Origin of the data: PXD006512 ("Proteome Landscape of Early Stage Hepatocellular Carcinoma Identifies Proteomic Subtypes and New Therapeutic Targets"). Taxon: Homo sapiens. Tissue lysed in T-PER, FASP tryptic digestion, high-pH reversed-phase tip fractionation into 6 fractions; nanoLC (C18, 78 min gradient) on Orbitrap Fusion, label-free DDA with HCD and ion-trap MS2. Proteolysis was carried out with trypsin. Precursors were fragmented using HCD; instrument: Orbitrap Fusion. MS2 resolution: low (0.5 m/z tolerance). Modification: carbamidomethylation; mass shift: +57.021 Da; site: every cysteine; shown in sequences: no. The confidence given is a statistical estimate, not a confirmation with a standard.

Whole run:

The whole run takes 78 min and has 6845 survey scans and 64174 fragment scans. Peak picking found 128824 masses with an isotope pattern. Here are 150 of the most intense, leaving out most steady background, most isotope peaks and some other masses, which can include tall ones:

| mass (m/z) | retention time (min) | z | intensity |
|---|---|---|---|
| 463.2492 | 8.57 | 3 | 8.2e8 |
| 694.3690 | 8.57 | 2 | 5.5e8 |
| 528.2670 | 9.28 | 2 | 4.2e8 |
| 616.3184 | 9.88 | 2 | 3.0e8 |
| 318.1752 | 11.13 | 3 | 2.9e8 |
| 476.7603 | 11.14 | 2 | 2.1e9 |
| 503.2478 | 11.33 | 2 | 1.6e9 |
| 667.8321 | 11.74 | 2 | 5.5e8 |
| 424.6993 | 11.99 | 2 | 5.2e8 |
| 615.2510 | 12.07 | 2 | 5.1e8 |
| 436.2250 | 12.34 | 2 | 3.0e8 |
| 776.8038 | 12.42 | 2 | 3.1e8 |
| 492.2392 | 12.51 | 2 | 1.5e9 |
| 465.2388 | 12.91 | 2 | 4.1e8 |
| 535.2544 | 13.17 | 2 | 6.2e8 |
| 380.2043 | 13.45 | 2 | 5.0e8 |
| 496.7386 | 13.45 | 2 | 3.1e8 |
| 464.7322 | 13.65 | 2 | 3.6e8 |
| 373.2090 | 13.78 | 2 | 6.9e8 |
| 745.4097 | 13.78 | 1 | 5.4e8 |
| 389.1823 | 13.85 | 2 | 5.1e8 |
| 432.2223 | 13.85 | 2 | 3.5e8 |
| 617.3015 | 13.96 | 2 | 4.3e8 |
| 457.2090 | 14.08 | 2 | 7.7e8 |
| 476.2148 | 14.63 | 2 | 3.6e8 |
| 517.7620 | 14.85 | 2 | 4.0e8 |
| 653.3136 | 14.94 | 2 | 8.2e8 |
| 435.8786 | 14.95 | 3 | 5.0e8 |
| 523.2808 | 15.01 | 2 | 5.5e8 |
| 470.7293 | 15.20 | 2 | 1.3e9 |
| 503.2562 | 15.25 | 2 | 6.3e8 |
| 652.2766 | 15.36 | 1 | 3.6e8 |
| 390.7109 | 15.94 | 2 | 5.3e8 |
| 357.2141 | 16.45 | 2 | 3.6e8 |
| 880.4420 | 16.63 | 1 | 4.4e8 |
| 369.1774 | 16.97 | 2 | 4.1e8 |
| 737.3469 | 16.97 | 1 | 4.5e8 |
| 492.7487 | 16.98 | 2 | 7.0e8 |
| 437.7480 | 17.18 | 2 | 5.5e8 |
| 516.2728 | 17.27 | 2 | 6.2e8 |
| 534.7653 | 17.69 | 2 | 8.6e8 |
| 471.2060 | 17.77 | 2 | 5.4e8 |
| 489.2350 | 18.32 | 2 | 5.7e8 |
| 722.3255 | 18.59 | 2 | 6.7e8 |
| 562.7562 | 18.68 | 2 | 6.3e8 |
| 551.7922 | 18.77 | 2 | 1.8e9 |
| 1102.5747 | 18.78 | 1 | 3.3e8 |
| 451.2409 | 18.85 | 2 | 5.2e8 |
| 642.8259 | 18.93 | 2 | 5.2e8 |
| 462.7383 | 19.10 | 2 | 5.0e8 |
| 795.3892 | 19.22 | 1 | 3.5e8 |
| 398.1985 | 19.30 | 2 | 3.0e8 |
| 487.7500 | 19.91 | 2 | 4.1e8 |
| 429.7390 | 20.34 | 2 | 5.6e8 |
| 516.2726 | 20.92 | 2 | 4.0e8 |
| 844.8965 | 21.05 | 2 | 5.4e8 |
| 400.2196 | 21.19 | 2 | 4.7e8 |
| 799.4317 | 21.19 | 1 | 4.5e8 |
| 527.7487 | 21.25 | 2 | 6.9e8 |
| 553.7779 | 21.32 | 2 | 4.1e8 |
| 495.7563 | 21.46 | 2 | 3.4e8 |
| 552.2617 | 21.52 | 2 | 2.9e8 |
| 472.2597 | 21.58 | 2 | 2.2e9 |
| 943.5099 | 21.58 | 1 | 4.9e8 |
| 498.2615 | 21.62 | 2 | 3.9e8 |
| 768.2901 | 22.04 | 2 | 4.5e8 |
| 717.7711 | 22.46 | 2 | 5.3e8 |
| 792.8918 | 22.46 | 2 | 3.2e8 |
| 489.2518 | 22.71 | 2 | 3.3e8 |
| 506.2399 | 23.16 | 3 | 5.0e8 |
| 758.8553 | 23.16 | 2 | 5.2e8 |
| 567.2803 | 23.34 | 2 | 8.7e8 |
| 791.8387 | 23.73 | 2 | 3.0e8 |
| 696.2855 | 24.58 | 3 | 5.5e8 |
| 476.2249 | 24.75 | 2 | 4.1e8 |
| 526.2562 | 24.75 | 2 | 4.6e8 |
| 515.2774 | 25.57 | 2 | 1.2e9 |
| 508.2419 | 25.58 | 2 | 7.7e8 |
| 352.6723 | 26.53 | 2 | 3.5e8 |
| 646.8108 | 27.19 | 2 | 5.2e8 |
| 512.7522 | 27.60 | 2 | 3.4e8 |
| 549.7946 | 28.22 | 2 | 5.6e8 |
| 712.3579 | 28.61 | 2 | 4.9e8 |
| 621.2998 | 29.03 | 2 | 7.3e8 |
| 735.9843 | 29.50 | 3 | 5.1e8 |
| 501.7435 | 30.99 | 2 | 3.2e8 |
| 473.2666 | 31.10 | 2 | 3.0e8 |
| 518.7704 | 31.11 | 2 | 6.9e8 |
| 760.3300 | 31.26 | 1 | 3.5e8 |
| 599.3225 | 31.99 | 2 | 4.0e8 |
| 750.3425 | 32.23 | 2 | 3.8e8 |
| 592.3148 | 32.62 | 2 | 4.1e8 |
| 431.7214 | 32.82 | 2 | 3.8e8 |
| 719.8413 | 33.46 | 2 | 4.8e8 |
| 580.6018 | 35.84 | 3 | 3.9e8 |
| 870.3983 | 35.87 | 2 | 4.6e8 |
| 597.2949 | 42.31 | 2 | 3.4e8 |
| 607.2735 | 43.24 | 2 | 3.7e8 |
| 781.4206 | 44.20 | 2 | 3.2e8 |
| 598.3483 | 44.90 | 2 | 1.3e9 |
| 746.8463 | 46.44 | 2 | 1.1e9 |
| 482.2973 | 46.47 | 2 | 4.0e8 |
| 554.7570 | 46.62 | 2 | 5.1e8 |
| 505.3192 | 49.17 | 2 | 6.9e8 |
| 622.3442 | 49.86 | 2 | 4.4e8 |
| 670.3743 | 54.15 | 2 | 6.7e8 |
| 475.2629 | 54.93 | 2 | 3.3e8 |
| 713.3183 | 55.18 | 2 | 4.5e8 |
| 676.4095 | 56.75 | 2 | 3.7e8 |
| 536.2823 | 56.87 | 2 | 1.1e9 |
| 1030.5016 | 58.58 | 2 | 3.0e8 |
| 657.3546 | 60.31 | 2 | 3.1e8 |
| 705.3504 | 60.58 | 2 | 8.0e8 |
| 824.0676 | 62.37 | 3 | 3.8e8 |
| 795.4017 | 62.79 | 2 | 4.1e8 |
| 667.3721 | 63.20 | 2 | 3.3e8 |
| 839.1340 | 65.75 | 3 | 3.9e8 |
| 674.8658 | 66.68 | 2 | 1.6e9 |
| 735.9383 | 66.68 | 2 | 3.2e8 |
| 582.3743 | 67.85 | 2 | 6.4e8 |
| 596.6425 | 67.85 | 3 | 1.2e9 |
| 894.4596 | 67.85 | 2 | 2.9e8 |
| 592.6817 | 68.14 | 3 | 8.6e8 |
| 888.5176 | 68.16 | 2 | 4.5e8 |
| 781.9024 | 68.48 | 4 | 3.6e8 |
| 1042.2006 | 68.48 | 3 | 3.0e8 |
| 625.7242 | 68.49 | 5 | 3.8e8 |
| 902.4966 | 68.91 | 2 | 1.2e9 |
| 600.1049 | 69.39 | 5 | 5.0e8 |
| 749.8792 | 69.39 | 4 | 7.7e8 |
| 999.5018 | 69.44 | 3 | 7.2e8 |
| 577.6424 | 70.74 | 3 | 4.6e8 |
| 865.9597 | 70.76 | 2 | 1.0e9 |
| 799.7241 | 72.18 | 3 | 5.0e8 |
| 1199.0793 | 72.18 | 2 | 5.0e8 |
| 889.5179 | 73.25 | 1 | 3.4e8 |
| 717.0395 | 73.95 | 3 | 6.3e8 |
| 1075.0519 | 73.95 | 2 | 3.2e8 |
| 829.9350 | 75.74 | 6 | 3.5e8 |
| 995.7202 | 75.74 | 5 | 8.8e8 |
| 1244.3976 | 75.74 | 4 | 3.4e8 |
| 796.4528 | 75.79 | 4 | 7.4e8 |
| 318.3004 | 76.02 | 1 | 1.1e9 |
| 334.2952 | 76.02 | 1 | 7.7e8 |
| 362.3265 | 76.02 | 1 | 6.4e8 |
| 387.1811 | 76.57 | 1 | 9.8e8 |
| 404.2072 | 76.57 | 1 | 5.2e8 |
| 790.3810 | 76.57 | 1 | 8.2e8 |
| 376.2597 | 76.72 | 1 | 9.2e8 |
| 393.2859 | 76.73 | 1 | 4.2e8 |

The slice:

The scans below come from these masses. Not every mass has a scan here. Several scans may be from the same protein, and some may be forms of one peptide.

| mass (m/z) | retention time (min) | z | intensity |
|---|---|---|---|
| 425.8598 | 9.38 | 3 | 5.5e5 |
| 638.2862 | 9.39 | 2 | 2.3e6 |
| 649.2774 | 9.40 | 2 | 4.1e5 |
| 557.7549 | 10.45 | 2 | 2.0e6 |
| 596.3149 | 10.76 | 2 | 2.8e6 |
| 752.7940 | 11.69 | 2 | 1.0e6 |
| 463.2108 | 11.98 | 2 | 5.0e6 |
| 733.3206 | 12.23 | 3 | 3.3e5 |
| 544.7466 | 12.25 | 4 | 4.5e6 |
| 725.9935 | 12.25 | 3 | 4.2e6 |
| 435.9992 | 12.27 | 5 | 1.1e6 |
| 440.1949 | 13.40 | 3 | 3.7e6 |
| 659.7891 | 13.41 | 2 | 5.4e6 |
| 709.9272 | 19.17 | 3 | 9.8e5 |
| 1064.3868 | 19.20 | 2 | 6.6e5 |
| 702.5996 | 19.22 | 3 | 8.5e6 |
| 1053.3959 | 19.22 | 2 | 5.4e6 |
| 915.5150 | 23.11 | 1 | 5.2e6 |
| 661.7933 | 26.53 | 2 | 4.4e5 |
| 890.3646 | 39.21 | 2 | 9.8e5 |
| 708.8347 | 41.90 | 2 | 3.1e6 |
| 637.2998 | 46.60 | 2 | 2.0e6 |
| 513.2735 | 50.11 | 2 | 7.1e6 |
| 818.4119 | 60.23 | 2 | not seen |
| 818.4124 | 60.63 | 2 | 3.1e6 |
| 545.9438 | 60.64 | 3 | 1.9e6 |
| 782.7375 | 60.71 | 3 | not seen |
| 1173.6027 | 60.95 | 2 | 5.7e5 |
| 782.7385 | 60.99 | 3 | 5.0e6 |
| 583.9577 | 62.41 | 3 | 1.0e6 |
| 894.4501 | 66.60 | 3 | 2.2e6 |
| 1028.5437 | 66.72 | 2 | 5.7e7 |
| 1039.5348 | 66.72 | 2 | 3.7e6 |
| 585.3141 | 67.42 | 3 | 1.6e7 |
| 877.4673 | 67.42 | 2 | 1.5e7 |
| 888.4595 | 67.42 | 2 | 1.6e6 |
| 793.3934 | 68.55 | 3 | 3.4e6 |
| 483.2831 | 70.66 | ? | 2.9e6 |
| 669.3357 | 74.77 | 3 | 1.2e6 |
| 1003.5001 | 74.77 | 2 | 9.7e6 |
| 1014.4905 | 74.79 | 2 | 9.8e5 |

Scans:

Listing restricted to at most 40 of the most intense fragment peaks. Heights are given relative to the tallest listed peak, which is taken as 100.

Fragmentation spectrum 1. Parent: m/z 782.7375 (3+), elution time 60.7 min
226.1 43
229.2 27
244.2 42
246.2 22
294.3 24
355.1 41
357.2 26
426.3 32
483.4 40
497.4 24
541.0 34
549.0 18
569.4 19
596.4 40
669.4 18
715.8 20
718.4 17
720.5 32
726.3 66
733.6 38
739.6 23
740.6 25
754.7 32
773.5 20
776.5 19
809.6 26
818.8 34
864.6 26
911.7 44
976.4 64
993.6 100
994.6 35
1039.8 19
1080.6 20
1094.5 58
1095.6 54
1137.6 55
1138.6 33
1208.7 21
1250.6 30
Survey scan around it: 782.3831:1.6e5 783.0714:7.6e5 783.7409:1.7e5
Fragment annotation: 426.3 [y4], 483.4 [y5], 596.4 [y6], 733.6 [y7], 993.6 [y9], 1080.6 [y10], 541.0 [y10^2], 1137.6 [y11], 569.4 [y11^2], 1250.6 [y12], 754.7 [y15^2], 818.8 [y16^2], 911.7 [y17^2], 976.4 [y18^2], 549.0 [b10^2], 809.6 [y16-H2O^2], 497.4 [y9^2 or y15-H2O^3], 994.6 [y9 13C], 1138.6 [y11 13C]
Suggested sequence: VAPQEWQGSLLGSPYHLGPGPR
Confidence: high

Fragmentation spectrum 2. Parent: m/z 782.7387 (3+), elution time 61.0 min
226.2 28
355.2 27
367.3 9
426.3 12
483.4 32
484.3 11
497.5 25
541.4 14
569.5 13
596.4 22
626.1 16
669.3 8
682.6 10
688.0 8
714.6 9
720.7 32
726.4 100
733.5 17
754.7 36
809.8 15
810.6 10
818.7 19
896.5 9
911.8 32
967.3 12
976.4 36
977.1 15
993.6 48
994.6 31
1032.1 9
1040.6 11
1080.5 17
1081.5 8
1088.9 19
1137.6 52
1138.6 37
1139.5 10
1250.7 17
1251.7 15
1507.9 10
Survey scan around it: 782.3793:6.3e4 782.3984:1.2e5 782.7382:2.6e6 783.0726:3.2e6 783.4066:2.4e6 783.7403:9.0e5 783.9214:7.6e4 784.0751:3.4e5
Same precursor as scan 1 and at about the same time. The peaks in common include that scan's y10, y11, y11^2, y12, y15^2, y16^2, y17^2 and y18^2.
Fragment annotation: 426.3 [y4], 483.4 [y5], 596.4 [y6], 733.5 [y7], 367.3 [y7^2], 993.6 [y9], 1080.5 [y10], 1137.6 [y11], 569.5 [y11^2], 1250.7 [y12], 626.1 [y12^2], 682.6 [y13^2], 1507.9 [y15], 754.7 [y15^2], 818.7 [y16^2], 911.8 [y17^2], 976.4 [y18^2], 1088.9 [y20^2], 497.5 [y9^2 or y15-H2O^3], 896.5 [y8 or b8], 484.3 [y5 13C], 994.6 [y9 13C], 1081.5 [y10 13C], 1138.6 [y11 13C], 1251.7 [y12 13C]
Suggested sequence: VAPQEWQGSLLGSPYHLGPGPR
Confidence: high

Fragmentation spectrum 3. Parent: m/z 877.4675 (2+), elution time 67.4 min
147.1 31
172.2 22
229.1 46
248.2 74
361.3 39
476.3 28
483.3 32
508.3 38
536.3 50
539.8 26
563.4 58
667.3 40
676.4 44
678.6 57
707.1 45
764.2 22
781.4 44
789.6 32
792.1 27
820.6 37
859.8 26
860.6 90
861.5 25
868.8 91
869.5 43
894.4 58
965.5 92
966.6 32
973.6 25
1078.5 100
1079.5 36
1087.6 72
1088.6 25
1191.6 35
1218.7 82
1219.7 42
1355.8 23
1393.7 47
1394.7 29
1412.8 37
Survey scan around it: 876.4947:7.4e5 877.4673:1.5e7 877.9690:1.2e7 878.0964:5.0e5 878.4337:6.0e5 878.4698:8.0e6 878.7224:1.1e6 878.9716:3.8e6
Fragment annotation: 147.1 [y1], 248.2 [y2], 361.3 [y3], 476.3 [y4], 563.4 [y5], 676.4 [y6], 789.6 [y7], 860.6 [y8], 973.6 [y9], 1087.6 [y10], 1218.7 [y11], 1355.8 [y12], 678.6 [y12^2], 1412.8 [y13], 707.1 [y13^2], 792.1 [y15^2], 820.6 [y16^2], 172.2 [b2], 229.1 [b3], 536.3 [b6], 667.3 [b7], 781.4 [b8], 894.4 [b9], 965.5 [b10], 483.3 [b10^2], 1078.5 [b11], 539.8 [b11^2], 1191.6 [b12], 1393.7 [b14], 764.2 [b8-NH3], 868.8 [prec-H2O^2], 861.5 [y8 13C], 966.6 [b10 13C], 1079.5 [b11 13C], 1088.6 [y10 13C], 1219.7 [y11 13C]
Suggested sequence: NGGLGHMNIALLSDLTK
Confidence: high

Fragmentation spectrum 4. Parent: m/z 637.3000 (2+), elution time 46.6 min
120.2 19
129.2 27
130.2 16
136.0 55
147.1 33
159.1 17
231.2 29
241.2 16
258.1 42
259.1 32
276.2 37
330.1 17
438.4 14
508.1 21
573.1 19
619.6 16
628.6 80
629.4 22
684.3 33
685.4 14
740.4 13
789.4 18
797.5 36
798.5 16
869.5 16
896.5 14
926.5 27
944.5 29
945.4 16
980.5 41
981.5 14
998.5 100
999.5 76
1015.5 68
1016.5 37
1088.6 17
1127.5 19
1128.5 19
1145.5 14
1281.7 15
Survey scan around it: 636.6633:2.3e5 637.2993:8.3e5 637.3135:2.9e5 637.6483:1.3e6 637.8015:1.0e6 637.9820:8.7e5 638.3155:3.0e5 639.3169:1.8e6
Fragment annotation: 147.1 [y1], 276.2 [y2], 684.3 [y6], 797.5 [y7], 944.5 [y8], 1015.5 [y9], 573.1 [y10^2], 330.1 [b3], 998.5 [b9], 1127.5 [b10], 129.2 [y1-H2O], 258.1 [y2-H2O], 926.5 [y8-H2O], 241.2 [b2-H2O], 980.5 [b9-H2O], 231.2 [a2], 628.6 [prec-H2O^2], 120.2 [imm. F], 685.4 [y6 13C], 798.5 [y7 13C], 945.4 [y8 13C], 981.5 [b9-H2O 13C], 999.5 [b9 13C], 1016.5 [y9 13C]
Suggested sequence: EEAFLGITDEK with a sodium ion in place of a proton (+21.982 Da); the site is not settled
Confidence: fairly high

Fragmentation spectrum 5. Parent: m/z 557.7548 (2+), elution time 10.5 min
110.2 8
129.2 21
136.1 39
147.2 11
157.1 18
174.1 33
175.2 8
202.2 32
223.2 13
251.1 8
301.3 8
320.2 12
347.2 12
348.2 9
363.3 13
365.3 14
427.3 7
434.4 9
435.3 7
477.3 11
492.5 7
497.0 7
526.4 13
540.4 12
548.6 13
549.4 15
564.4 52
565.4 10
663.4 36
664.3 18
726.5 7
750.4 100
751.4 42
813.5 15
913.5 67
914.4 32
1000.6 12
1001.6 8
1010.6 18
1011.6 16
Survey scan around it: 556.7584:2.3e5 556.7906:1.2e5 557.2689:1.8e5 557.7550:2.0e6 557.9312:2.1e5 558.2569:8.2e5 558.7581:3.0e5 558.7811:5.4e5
Fragment annotation: 147.2 [y1], 363.3 [y3], 477.3 [y4], 564.4 [y5], 663.4 [y6], 750.4 [y7], 913.5 [y8], 1000.6 [y9], 202.2 [b2], 365.3 [b3], 129.2 [y1-H2O], 347.2 [b3-H2O], 434.4 [b4-H2O], 174.1 [a2], 548.6 [prec-H2O^2], 136.1 [imm. Y], 565.4 [y5 13C], 664.3 [y6 13C], 751.4 [y7 13C], 914.4 [y8 13C], 1001.6 [y9 13C]
Suggested sequence: NSYSVSNSEK
Confidence: high

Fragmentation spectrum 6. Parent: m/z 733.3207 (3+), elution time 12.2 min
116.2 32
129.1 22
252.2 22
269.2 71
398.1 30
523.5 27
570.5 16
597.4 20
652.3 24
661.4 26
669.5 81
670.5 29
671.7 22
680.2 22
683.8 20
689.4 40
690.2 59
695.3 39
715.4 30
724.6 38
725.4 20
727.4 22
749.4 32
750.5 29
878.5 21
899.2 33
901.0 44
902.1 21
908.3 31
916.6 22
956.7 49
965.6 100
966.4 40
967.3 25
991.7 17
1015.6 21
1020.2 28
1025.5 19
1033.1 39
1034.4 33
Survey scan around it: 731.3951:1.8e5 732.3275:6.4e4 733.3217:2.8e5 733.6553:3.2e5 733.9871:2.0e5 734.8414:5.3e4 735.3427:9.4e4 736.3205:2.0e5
Fragment annotation: 116.2 [y1], 652.3 [y7], 749.4 [y8], 901.0 [y18^2], 965.6 [y19^2], 269.2 [b2], 398.1 [b3], 570.5 [b5], 991.7 [b19^2], 695.3 [b20^3], 878.5 [b17-H2O^2], 1033.1 [b20-H2O^2], 661.4 [b12^2 or b19^3], 727.4 [prec-H2O^3]
Suggested sequence: MHEGDEGPGHHHKPGLGEGTP with a sodium ion in place of a proton (+21.982 Da); the site is not settled
Confidence: fairly high

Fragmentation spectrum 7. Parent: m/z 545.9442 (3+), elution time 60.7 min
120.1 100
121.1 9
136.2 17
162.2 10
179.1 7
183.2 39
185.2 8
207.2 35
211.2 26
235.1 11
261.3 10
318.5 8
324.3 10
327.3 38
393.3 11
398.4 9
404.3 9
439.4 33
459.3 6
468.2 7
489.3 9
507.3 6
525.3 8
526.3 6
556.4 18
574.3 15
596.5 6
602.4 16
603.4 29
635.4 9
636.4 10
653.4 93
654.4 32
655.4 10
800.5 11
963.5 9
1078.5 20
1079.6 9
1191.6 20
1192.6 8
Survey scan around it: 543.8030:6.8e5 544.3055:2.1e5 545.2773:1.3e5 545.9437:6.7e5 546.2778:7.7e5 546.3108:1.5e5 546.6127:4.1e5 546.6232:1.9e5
Fragment annotation: 261.3 [y2], 398.4 [y3], 556.4 [y5], 653.4 [y6], 327.3 [y6^2], 800.5 [y7], 963.5 [y8], 1078.5 [y9], 1191.6 [y10], 596.5 [y10^2], 468.2 [y12^3], 235.1 [b2], 635.4 [y6-H2O], 636.4 [y6-NH3], 207.2 [a2], 120.1 [imm. F], 136.2 [imm. Y], 654.4 [y6 13C], 1079.6 [y9 13C], 1192.6 [y10 13C]
Suggested sequence: FSPIIDYFPGTHNK
Confidence: high

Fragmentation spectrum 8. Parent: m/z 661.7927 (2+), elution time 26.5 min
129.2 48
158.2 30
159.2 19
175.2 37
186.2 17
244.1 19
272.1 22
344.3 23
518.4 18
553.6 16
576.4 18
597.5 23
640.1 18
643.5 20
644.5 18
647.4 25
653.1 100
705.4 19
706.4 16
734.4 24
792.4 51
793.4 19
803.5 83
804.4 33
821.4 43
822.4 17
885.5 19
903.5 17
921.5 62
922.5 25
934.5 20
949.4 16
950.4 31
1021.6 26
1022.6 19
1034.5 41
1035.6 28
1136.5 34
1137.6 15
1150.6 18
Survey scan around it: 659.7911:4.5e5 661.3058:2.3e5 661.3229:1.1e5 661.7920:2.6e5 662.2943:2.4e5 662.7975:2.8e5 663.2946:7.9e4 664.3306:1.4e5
Fragment annotation: 175.2 [y1], 576.4 [y4], 705.4 [y5], 792.4 [y6], 921.5 [y7], 1034.5 [y8], 158.2 [y1-NH3], 903.5 [y7-H2O], 272.1 [b2-NH3], 344.3 [y5-H2O^2 or y2-NH3], 653.1 [prec-H2O^2], 793.4 [y6 13C], 922.5 [y7 13C], 1035.6 [y8 13C]
Suggested sequence: QCIESENTWR
Confidence: high

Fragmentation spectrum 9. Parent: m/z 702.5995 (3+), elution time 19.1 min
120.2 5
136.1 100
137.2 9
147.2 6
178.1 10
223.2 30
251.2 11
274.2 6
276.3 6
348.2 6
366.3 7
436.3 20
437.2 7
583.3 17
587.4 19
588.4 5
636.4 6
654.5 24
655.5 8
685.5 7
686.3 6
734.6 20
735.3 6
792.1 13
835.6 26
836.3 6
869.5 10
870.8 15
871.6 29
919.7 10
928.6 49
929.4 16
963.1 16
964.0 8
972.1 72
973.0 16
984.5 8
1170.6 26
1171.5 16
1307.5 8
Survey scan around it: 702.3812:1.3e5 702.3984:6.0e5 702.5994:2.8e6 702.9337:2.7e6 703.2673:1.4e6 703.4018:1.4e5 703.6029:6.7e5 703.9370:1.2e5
Fragment annotation: 147.2 [y1], 276.3 [y2], 436.3 [y3], 583.3 [y4], 869.5 [y7], 984.5 [y8], 1170.6 [y10], 1307.5 [y11], 734.6 [y12^2], 792.1 [y13^2], 835.6 [y14^2], 870.8 [y15^2], 928.6 [y16^2], 972.1 [y17^2], 251.2 [b2], 366.3 [b3], 636.4 [y5-H2O], 919.7 [y16-H2O^2], 963.1 [y17-H2O^2], 348.2 [b3-H2O], 223.2 [a2], 654.5 [y5 or y11^2], 120.2 [imm. F], 136.1 [imm. Y], 1171.5 [y10 13C]
Suggested sequence: YSDASDCHGEDSQAFCEK
Confidence: high

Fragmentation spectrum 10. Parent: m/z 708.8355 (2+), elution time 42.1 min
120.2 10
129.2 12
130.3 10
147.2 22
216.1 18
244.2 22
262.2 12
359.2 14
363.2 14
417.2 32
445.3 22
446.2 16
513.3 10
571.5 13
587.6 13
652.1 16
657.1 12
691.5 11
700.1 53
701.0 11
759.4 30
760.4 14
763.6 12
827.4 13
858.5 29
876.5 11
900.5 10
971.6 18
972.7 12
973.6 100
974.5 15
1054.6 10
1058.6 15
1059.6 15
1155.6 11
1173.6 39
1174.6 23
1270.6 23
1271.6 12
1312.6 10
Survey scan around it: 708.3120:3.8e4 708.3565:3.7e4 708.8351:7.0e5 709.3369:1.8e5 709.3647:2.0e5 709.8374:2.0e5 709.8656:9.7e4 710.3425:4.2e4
Fragment annotation: no assignments
Suggested sequence: unknown

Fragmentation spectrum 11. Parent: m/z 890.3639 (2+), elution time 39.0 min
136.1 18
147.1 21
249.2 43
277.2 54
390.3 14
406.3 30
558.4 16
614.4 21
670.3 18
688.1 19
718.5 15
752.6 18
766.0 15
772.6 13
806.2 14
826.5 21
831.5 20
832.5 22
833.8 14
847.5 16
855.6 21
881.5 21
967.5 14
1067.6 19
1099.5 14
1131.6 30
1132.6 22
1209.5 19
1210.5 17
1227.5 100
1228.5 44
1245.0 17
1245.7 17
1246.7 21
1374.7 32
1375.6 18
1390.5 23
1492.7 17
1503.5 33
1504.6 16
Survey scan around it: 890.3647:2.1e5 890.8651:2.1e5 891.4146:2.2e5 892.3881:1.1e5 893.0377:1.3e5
Fragment annotation: 147.1 [y1], 390.3 [y3], 1227.5 [y10], 614.4 [y10^2], 1374.7 [y11], 688.1 [y11^2], 1503.5 [y12], 752.6 [y12^2], 833.8 [y13^2], 277.2 [b2], 406.3 [b3], 1390.5 [b11], 1209.5 [y10-H2O], 249.2 [a2], 881.5 [prec-H2O^2], 136.1 [imm. Y], 1228.5 [y10 13C], 1375.6 [y11 13C], 1504.6 [y12 13C]
Suggested sequence: IYEFPETDDEEENK with a sodium ion in place of a proton (+21.982 Da) (unlocalised)
Confidence: fairly high

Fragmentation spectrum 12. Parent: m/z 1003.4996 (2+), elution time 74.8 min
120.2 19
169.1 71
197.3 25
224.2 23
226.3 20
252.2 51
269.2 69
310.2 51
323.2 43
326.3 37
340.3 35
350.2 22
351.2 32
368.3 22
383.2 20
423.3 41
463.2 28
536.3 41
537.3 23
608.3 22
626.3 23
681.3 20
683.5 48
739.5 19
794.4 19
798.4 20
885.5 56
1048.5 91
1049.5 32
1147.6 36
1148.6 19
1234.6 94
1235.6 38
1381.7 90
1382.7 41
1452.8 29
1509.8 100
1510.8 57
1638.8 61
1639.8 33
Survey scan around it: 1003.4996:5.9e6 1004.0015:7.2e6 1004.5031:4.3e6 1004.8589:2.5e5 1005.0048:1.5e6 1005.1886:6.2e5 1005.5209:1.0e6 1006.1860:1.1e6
Fragment annotation: 310.2 [y2], 423.3 [y3], 536.3 [y4], 683.5 [y5], 798.4 [y6], 885.5 [y7], 1048.5 [y8], 1147.6 [y9], 1234.6 [y10], 1381.7 [y11], 1452.8 [y12], 1509.8 [y13], 1638.8 [y14], 269.2 [b3], 368.3 [b4], 252.2 [b3-NH3], 350.2 [b4-H2O], 351.2 [b4-NH3], 608.3 [b7-NH3], 340.3 [a4], 120.2 [imm. F], 1049.5 [y8 13C], 1148.6 [y9 13C], 1235.6 [y10 13C], 1382.7 [y11 13C], 1510.8 [y13 13C], 1639.8 [y14 13C]
Suggested sequence: NGPVEGAFSVYSDFLLYK
Confidence: high

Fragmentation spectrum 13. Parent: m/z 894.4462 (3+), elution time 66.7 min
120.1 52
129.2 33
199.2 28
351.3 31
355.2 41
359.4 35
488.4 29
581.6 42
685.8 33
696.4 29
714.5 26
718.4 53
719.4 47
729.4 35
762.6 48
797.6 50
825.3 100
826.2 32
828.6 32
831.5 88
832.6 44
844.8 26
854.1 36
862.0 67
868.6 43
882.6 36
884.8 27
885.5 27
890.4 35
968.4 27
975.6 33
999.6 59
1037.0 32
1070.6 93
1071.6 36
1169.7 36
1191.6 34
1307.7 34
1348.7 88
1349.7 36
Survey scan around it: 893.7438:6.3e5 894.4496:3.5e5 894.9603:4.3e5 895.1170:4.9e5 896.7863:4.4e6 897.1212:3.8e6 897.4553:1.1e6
Fragment annotation: 351.3 [y3], 729.4 [y6], 828.6 [y7], 975.6 [y8], 1191.6 [y10], 718.4 [b6], 831.5 [b7], 854.1 [b14^2], 129.2 [y1-H2O], 844.8 [b14-H2O^2], 488.4 [y4 or y8^2], 968.4 [b16-NH3^2 or b16-H2O^2], 120.1 [imm. F], 832.6 [b7 13C]
Suggested sequence: TTIHQHIPFNWDSEFVQLHFGK
Confidence: fairly high

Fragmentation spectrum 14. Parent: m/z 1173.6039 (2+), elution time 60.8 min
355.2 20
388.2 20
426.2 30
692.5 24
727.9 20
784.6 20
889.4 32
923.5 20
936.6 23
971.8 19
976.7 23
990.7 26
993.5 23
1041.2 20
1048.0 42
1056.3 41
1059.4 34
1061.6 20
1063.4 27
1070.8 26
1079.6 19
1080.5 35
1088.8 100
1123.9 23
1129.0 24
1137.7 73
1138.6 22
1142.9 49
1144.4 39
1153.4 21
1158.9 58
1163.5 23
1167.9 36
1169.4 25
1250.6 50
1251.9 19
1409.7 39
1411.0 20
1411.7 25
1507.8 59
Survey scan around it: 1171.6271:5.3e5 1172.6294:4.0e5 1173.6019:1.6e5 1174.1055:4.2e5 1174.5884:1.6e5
The same neutral mass as scan 2, in a different charge state and at about the same time. The peaks in common include that scan's y4, y9, y10, y11, y12, y15 and y20^2.
Fragment annotation: 426.2 [y4], 993.5 [y9], 1080.5 [y10], 1137.7 [y11], 1250.6 [y12], 1507.8 [y15], 1088.8 [y20^2], 1079.6 [b10-NH3 or y20-H2O^2], 1138.6 [y11 13C]
Suggested sequence: VAPQEWQGSLLGSPYHLGPGPR
Confidence: fairly high

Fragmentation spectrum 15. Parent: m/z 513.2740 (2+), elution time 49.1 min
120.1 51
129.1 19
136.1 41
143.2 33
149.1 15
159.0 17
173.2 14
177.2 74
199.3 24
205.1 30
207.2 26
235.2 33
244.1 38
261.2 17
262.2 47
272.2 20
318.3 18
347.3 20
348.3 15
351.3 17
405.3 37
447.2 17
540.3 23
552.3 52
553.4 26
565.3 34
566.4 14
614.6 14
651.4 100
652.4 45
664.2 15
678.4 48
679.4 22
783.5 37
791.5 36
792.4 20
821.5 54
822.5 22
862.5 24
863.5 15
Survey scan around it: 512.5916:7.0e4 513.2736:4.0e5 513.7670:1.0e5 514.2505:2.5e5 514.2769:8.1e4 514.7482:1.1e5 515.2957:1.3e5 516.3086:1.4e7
Fragment annotation: 318.3 [y3], 405.3 [y4], 552.3 [y5], 651.4 [y6], 821.5 [y8], 205.1 [b2], 262.2 [b3], 129.1 [y1-H2O], 244.1 [b3-H2O], 862.5 [b9-NH3], 177.2 [a2], 347.3 [a4], 120.1 [imm. F], 652.4 [y6 13C], 863.5 [b9-NH3 13C]
Suggested sequence: GFGIVFSNGK
Confidence: high

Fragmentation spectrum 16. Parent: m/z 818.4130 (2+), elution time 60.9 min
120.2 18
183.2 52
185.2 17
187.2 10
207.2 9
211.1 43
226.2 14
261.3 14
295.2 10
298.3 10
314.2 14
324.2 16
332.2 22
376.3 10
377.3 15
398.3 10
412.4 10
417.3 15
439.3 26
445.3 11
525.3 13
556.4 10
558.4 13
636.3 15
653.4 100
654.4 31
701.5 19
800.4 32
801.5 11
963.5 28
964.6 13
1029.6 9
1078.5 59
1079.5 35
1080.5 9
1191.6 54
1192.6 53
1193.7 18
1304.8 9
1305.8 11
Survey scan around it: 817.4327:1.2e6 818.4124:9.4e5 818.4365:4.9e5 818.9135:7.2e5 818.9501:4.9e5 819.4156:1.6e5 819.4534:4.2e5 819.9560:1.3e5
The same neutral mass as scan 7, in a different charge state and at about the same time. Recurring here: scan 7's y2, y3, y5, y6, y7, y8, y9 and y10.
Fragment annotation: 261.3 [y2], 398.3 [y3], 556.4 [y5], 653.4 [y6], 800.4 [y7], 963.5 [y8], 1078.5 [y9], 1191.6 [y10], 1304.8 [y11], 701.5 [y12^2], 332.2 [b3], 445.3 [b4], 558.4 [b5], 636.3 [y6-NH3], 314.2 [b3-H2O], 207.2 [a2], 417.3 [a4], 654.4 [y6 13C], 801.5 [y7 13C], 964.6 [y8 13C], 1079.5 [y9 13C]
Suggested sequence: FSPIIDYFPGTHNK
Confidence: high

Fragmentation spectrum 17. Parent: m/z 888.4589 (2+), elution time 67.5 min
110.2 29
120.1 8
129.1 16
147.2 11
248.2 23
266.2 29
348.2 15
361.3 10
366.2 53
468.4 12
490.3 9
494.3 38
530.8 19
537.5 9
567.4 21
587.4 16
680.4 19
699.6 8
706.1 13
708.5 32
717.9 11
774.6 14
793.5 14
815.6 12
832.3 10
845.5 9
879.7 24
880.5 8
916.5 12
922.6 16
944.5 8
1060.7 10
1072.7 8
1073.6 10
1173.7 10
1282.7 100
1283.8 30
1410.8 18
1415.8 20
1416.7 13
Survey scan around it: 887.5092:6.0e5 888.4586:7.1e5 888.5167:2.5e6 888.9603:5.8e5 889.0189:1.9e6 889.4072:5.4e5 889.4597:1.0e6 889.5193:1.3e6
Fragment annotation: no assignments
Suggested sequence: no confident match

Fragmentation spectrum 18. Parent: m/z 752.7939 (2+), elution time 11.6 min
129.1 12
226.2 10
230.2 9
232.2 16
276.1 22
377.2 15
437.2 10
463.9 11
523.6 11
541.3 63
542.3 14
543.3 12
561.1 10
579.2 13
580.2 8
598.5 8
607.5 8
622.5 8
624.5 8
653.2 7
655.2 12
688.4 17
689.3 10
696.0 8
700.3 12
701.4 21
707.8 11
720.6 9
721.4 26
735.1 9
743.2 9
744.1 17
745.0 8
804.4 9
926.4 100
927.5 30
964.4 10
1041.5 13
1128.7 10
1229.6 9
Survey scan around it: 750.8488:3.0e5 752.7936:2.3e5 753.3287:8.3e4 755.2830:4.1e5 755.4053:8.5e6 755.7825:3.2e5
Fragment annotation: 232.2 [y2], 541.3 [y5], 701.4 [y6], 926.4 [y8], 463.9 [y8^2], 1041.5 [y9], 1229.6 [y11], 276.1 [b2], 377.2 [b3], 579.2 [b5], 804.4 [b7], 964.4 [b8], 561.1 [b5-H2O], 744.1 [prec-H2O^2], 542.3 [y5 13C], 927.5 [y8 13C]
Suggested sequence: CDTSDPQCPPDGR
Confidence: high

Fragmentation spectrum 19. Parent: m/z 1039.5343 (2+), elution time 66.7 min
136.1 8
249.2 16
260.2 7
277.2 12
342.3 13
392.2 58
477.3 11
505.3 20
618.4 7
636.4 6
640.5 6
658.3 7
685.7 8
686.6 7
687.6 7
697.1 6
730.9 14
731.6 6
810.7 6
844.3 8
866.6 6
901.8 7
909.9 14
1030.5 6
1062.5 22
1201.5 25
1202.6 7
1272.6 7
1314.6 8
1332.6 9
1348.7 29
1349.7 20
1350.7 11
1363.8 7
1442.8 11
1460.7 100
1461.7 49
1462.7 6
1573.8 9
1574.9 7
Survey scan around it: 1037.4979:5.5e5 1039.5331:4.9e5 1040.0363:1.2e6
Fragment annotation: 260.2 [y2], 658.3 [y5], 1062.5 [y9], 1363.8 [y12], 1460.7 [y13], 730.9 [y13^2], 1573.8 [y14], 844.3 [y15^2], 901.8 [y16^2], 277.2 [b2], 392.2 [b3], 505.3 [b4], 618.4 [b5], 909.9 [b16^2], 1442.8 [y13-H2O], 249.2 [a2], 477.3 [a4], 1030.5 [prec-H2O^2], 1461.7 [y13 13C], 1574.9 [y14 13C]
Suggested sequence: YIDLLPTSLPHAVTCDIK + a sodium ion in place of a proton (+21.982 Da) (site open)
Confidence: low

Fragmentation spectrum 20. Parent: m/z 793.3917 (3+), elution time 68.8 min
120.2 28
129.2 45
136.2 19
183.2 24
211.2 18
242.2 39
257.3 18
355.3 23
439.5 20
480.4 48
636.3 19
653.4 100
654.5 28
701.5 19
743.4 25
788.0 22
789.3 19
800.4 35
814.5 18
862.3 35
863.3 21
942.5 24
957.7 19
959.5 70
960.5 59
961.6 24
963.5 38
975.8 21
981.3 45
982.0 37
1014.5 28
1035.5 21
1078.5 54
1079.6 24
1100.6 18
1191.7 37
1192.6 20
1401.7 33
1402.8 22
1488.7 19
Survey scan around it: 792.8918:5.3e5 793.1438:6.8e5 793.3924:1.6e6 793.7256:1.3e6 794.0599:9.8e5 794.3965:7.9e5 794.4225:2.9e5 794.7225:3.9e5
Against scan 16, this peptide measures about 742.34 Da heavier. Shared peaks include scan 16's y6, y7, y8, y9, y10 and y12^2.
Fragment annotation: 653.4 [y6], 800.4 [y7], 963.5 [y8], 1078.5 [y9], 1191.7 [y10], 1401.7 [y12], 701.5 [y12^2], 1488.7 [y13], 242.2 [b2], 355.3 [b3], 743.4 [b6], 129.2 [y1-H2O], 636.3 [y6-NH3], 959.5 [b8-H2O], 982.0 [b17-H2O^2], 120.2 [imm. F], 136.2 [imm. Y], 654.5 [y6 13C], 1079.6 [y9 13C], 1192.6 [y10 13C], 1402.8 [y12 13C]
Suggested sequence: IQICNNFSPIIDYFPGTHNK
Confidence: high

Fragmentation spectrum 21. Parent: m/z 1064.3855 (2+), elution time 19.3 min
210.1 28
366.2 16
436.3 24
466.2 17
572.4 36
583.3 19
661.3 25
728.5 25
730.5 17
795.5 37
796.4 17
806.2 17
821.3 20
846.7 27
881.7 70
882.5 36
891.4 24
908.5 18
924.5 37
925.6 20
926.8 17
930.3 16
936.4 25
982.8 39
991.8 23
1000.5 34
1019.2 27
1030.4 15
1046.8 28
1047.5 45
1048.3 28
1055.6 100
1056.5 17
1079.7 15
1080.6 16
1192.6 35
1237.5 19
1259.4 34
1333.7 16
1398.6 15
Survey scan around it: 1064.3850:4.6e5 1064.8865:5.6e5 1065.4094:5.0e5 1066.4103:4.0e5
Fragment annotation: 436.3 [y3], 583.3 [y4], 1192.6 [y10], 881.7 [y15^2], 982.8 [y17^2], 366.2 [b3], 936.4 [b8], 1259.4 [b11], 908.5 [a8], 1055.6 [prec-H2O^2]
Suggested sequence: YSDASDCHGEDSQAFCEK with a sodium ion in place of a proton (+21.982 Da) (unlocalised)
Confidence: low

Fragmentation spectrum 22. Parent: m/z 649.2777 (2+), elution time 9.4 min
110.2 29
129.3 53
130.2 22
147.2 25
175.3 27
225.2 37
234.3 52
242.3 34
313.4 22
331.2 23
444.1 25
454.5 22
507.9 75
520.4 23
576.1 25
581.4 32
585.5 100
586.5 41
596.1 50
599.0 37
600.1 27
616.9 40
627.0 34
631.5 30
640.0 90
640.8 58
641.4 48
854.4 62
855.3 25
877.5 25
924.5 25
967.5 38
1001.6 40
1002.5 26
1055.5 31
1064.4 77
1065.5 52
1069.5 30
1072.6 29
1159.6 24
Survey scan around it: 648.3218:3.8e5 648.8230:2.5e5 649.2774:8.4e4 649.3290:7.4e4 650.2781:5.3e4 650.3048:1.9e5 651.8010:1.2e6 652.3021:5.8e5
Fragment annotation: 147.2 [y1], 234.3 [y2], 854.4 [y7], 967.5 [y8], 331.2 [b4], 444.1 [b5], 581.4 [b6], 1064.4 [b10], 640.0 [prec-H2O^2], 110.2 [imm. H], 855.3 [y7 13C], 1065.5 [b10 13C]
Suggested sequence: GSSVIHCDADSK with a sodium ion in place of a proton (+21.982 Da) (unlocalised)
Confidence: low

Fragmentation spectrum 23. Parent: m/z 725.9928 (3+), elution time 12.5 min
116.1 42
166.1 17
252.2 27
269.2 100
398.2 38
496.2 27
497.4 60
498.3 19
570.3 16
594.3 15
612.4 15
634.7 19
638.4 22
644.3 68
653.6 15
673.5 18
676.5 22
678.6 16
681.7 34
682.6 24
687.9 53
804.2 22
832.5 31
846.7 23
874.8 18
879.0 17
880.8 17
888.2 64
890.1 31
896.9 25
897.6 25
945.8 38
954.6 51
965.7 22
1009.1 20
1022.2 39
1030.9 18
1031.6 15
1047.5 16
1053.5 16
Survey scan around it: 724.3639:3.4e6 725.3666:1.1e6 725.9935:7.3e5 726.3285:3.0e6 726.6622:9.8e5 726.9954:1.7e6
Against scan 6, the neutral mass is about 21.98 Da lighter. Shared peaks include that scan's b2, b3, b5 and y1. Moved by the same mass, divided by the ion's charge: that scan's b20^3 to 687.9, y18^2 to 890.1, y19^2 to 954.6.
Fragment annotation: 116.1 [y1], 804.2 [y16^2], 890.1 [y18^2], 954.6 [y19^2], 269.2 [b2], 398.2 [b3], 570.3 [b5], 1047.5 [b10], 1030.9 [b20^2], 687.9 [b20^3], 612.4 [y7-H2O]
Suggested sequence: MHEGDEGPGHHHKPGLGEGTP
Confidence: fairly high

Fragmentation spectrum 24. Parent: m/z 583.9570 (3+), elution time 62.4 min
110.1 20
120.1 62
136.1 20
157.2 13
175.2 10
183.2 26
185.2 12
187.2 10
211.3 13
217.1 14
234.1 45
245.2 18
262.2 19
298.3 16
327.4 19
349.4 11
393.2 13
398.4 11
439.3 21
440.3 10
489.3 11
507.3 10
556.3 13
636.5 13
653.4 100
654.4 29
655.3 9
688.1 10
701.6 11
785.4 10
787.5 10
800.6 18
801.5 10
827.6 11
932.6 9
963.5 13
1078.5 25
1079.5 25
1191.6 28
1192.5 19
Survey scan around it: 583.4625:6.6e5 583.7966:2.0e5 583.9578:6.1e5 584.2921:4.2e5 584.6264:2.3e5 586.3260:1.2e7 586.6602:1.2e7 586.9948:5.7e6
Against scan 16, this peptide measures about 114.04 Da heavier. The peaks in common include scan 16's y3, y5, y6, y8, y9, y10 and y12^2.
Fragment annotation: 398.4 [y3], 556.3 [y5], 653.4 [y6], 327.4 [y6^2], 963.5 [y8], 1078.5 [y9], 1191.6 [y10], 701.6 [y12^2], 262.2 [b2], 175.2 [b3^2], 787.5 [b7], 245.2 [b2-NH3], 234.1 [a2], 110.1 [imm. H], 120.1 [imm. F], 136.1 [imm. Y], 1192.5 [y10 13C]
Suggested sequence: NFSPIIDYFPGTHNK
Confidence: high

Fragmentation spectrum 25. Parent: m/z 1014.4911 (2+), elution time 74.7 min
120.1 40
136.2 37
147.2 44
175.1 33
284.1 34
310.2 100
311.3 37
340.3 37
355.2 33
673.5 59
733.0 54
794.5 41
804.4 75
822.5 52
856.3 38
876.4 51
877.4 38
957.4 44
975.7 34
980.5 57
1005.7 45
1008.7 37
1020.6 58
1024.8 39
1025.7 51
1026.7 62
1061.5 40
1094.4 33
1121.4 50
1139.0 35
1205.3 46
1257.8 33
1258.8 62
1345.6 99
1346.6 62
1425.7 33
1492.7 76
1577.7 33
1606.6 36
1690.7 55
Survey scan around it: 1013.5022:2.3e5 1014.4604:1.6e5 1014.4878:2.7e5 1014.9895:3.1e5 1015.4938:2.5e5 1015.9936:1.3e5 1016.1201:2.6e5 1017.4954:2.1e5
Fragment annotation: no assignments
Suggested sequence: no reliable match

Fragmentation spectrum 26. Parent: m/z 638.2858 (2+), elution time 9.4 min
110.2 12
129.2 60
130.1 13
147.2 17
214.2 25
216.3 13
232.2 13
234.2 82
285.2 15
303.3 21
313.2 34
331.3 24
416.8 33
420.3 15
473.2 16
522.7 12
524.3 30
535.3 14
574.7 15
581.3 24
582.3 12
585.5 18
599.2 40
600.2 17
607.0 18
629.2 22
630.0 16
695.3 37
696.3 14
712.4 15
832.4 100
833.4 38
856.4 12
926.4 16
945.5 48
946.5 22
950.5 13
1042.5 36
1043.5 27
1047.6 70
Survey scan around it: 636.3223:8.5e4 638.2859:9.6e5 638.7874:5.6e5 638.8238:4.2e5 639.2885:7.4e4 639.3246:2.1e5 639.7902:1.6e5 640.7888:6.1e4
Fragment annotation: 147.2 [y1], 234.2 [y2], 420.3 [y4], 535.3 [y5], 695.3 [y6], 832.4 [y7], 416.8 [y7^2], 945.5 [y8], 473.2 [y8^2], 232.2 [b3], 331.3 [b4], 581.3 [b6], 856.4 [b8], 1042.5 [b10], 129.2 [y1-H2O], 214.2 [b3-H2O], 313.2 [b4-H2O], 303.3 [a4], 629.2 [prec-H2O^2], 110.2 [imm. H], 582.3 [b6 13C], 696.3 [y6 13C], 833.4 [y7 13C], 946.5 [y8 13C], 1043.5 [b10 13C]
Suggested sequence: GSSVIHCDADSK
Confidence: high

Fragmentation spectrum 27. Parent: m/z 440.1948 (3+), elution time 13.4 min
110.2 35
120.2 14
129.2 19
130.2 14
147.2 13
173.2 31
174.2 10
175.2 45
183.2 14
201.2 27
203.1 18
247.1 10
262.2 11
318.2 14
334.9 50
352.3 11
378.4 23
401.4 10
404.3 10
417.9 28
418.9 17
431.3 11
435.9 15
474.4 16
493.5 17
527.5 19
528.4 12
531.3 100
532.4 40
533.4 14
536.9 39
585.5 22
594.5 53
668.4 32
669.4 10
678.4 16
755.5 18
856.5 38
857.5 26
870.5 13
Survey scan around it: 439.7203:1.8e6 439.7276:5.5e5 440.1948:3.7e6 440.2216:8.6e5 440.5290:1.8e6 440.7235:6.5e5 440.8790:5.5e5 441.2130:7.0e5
Fragment annotation: 175.2 [y1], 474.4 [y4], 531.3 [y5], 668.4 [y6], 334.9 [y6^2], 755.5 [y7], 378.4 [y7^2], 870.5 [y8], 435.9 [y8^2], 493.5 [y9^2], 536.9 [y10^2], 594.5 [y11^2], 247.1 [b2], 110.2 [imm. H], 532.4 [y5 13C], 669.4 [y6 13C]
Suggested sequence: MDSDDSHGSVLR
Confidence: high

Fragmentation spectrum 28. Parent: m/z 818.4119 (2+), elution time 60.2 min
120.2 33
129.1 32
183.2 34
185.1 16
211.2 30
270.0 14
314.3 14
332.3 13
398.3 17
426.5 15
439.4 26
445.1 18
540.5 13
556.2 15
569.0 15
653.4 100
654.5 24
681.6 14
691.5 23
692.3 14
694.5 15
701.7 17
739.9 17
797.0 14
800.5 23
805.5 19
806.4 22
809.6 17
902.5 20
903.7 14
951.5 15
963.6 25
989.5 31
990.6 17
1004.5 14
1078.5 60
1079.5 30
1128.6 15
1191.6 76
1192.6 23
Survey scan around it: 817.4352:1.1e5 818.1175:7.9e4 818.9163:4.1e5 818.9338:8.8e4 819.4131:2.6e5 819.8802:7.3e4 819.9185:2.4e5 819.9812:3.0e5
Same neutral mass as scan 7, at another charge and at about the same time. Shared peaks include that scan's y3, y5, y6, y7, y8, y9 and y10.
Fragment annotation: 398.3 [y3], 556.2 [y5], 653.4 [y6], 800.5 [y7], 963.6 [y8], 1078.5 [y9], 1191.6 [y10], 701.7 [y12^2], 332.3 [b3], 445.1 [b4], 129.1 [y1-H2O], 314.3 [b3-H2O], 809.6 [prec-H2O^2], 654.5 [y6 13C], 1079.5 [y9 13C], 1192.6 [y10 13C]
Suggested sequence: FSPIIDYFPGTHNK
Confidence: high

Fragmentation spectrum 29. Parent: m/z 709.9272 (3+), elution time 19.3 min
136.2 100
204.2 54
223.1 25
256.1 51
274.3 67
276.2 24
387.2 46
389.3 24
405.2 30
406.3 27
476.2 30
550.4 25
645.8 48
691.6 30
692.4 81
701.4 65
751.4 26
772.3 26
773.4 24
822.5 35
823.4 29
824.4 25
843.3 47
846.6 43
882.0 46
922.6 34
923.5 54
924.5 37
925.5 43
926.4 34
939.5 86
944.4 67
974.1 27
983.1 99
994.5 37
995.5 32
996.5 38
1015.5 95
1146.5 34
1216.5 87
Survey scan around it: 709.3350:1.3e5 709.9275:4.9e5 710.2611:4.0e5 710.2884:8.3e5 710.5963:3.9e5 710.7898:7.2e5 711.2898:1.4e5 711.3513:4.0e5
Fragment annotation: no assignments
Suggested sequence: unassigned

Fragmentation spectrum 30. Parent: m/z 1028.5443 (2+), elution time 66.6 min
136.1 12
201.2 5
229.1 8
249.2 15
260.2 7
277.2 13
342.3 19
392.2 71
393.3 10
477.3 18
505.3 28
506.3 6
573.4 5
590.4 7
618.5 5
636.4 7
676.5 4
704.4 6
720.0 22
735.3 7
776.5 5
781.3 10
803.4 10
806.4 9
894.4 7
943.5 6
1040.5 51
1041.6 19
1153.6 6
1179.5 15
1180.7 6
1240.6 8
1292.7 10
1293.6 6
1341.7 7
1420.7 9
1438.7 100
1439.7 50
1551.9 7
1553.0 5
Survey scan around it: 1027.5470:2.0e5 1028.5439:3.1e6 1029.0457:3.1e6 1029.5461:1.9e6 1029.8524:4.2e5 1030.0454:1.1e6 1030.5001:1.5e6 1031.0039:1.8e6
Fragment annotation: 260.2 [y2], 636.4 [y5], 735.3 [y6], 806.4 [y7], 943.5 [y8], 1040.5 [y9], 1153.6 [y10], 1240.6 [y11], 1341.7 [y12], 1438.7 [y13], 720.0 [y13^2], 1551.9 [y14], 776.5 [y14^2], 277.2 [b2], 392.2 [b3], 505.3 [b4], 618.5 [b5], 249.2 [a2], 477.3 [a4], 590.4 [a5], 1420.7 [b13 or y13-H2O], 393.3 [b3 13C], 506.3 [b4 13C], 1041.6 [y9 13C], 1439.7 [y13 13C], 1553.0 [y14 13C]
Suggested sequence: YIDLLPTSLPHAVTCDIK
Confidence: high

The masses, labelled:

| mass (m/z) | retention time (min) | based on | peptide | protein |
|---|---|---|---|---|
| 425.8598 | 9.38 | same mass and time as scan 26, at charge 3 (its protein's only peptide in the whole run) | GSSVIHCDADSK | C4BPA (rests on one peptide) |
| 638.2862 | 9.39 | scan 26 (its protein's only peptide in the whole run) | GSSVIHCDADSK | C4BPA (rests on one peptide) |
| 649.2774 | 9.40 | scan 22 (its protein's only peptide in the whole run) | GSSVIHCDADSK + a sodium ion in place of a proton (+21.982 Da) (site open) (only a guess) | C4BPA, if the peptide is right (rests on one peptide) |
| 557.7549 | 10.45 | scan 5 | NSYSVSNSEK | CTSB |
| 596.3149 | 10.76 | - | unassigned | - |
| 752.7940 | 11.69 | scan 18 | CDTSDPQCPPDGR | VNN1 |
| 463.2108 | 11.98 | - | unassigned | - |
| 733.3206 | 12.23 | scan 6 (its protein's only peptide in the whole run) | MHEGDEGPGHHHKPGLGEGTP and a sodium ion in place of a proton (+21.982 Da), position not fixed by the fragments | S100A9 (rests on one peptide) |
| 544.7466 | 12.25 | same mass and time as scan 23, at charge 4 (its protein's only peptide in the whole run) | MHEGDEGPGHHHKPGLGEGTP | S100A9 (rests on one peptide) |
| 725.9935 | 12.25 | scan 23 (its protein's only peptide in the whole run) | MHEGDEGPGHHHKPGLGEGTP | S100A9 (rests on one peptide) |
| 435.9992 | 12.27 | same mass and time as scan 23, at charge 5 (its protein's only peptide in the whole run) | MHEGDEGPGHHHKPGLGEGTP | S100A9 (rests on one peptide) |
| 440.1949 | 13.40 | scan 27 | MDSDDSHGSVLR | NAXD |
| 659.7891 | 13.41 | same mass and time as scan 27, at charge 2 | MDSDDSHGSVLR | NAXD |
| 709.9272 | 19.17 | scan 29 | unassigned | - |
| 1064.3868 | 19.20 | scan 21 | YSDASDCHGEDSQAFCEK and a sodium ion in place of a proton (+21.982 Da), position not fixed by the fragments (only a guess) | A2M, if the peptide is right |
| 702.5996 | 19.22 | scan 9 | YSDASDCHGEDSQAFCEK | A2M |
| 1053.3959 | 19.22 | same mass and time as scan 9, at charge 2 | YSDASDCHGEDSQAFCEK | A2M |
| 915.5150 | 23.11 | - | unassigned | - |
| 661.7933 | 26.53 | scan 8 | QCIESENTWR | HECTD1 |
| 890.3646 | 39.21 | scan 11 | IYEFPETDDEEENK with a sodium ion in place of a proton (+21.982 Da); the site is not settled | SEPTIN7 |
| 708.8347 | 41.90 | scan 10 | unassigned | - |
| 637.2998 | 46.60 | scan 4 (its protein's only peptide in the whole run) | EEAFLGITDEK and a sodium ion in place of a proton (+21.982 Da), position not fixed by the fragments | MBL2 (rests on one peptide) |
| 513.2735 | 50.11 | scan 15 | GFGIVFSNGK | CYP2C9 (or a close relative) |
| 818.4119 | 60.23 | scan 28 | FSPIIDYFPGTHNK | CYP2C9 |
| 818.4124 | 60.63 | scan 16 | FSPIIDYFPGTHNK | CYP2C9 |
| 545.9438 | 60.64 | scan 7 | FSPIIDYFPGTHNK | CYP2C9 |
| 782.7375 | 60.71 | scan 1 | VAPQEWQGSLLGSPYHLGPGPR | TFR2 |
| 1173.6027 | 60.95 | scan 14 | VAPQEWQGSLLGSPYHLGPGPR | TFR2 |
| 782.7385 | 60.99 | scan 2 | VAPQEWQGSLLGSPYHLGPGPR | TFR2 |
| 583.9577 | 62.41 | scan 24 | NFSPIIDYFPGTHNK | CYP2C9 |
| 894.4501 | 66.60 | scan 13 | TTIHQHIPFNWDSEFVQLHFGK | SLC25A13 |
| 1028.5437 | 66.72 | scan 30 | YIDLLPTSLPHAVTCDIK | CYP2C9 |
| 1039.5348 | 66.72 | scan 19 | YIDLLPTSLPHAVTCDIK and a sodium ion in place of a proton (+21.982 Da), position not fixed by the fragments (only a guess) | CYP2C9, if the peptide is right |
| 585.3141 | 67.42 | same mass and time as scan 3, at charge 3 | NGGLGHMNIALLSDLTK | PRDX3 |
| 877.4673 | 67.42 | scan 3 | NGGLGHMNIALLSDLTK | PRDX3 |
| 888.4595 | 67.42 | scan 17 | unassigned | - |
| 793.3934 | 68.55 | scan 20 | IQICNNFSPIIDYFPGTHNK | CYP2C9 |
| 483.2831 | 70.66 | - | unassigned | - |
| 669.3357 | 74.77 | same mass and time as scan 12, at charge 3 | NGPVEGAFSVYSDFLLYK | CTSB |
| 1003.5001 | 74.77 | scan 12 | NGPVEGAFSVYSDFLLYK | CTSB |
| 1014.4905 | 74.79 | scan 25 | unassigned | - |

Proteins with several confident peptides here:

- Scans 5 and 12: 2 peptides of Cathepsin B (CTSB, P07858). These scans cover residues 228-237 and 246-263 of its 339 residues.
- Scans 7, 15, 16, 20, 24, 28 and 30: 5 peptides of Cytochrome P450 2C9 (CYP2C9, P11712). These scans cover residues 109-118, 213-232 and 358-375 of its 490 residues. 1 of the peptides could also come from a close relative. Scan 19 may belong here too.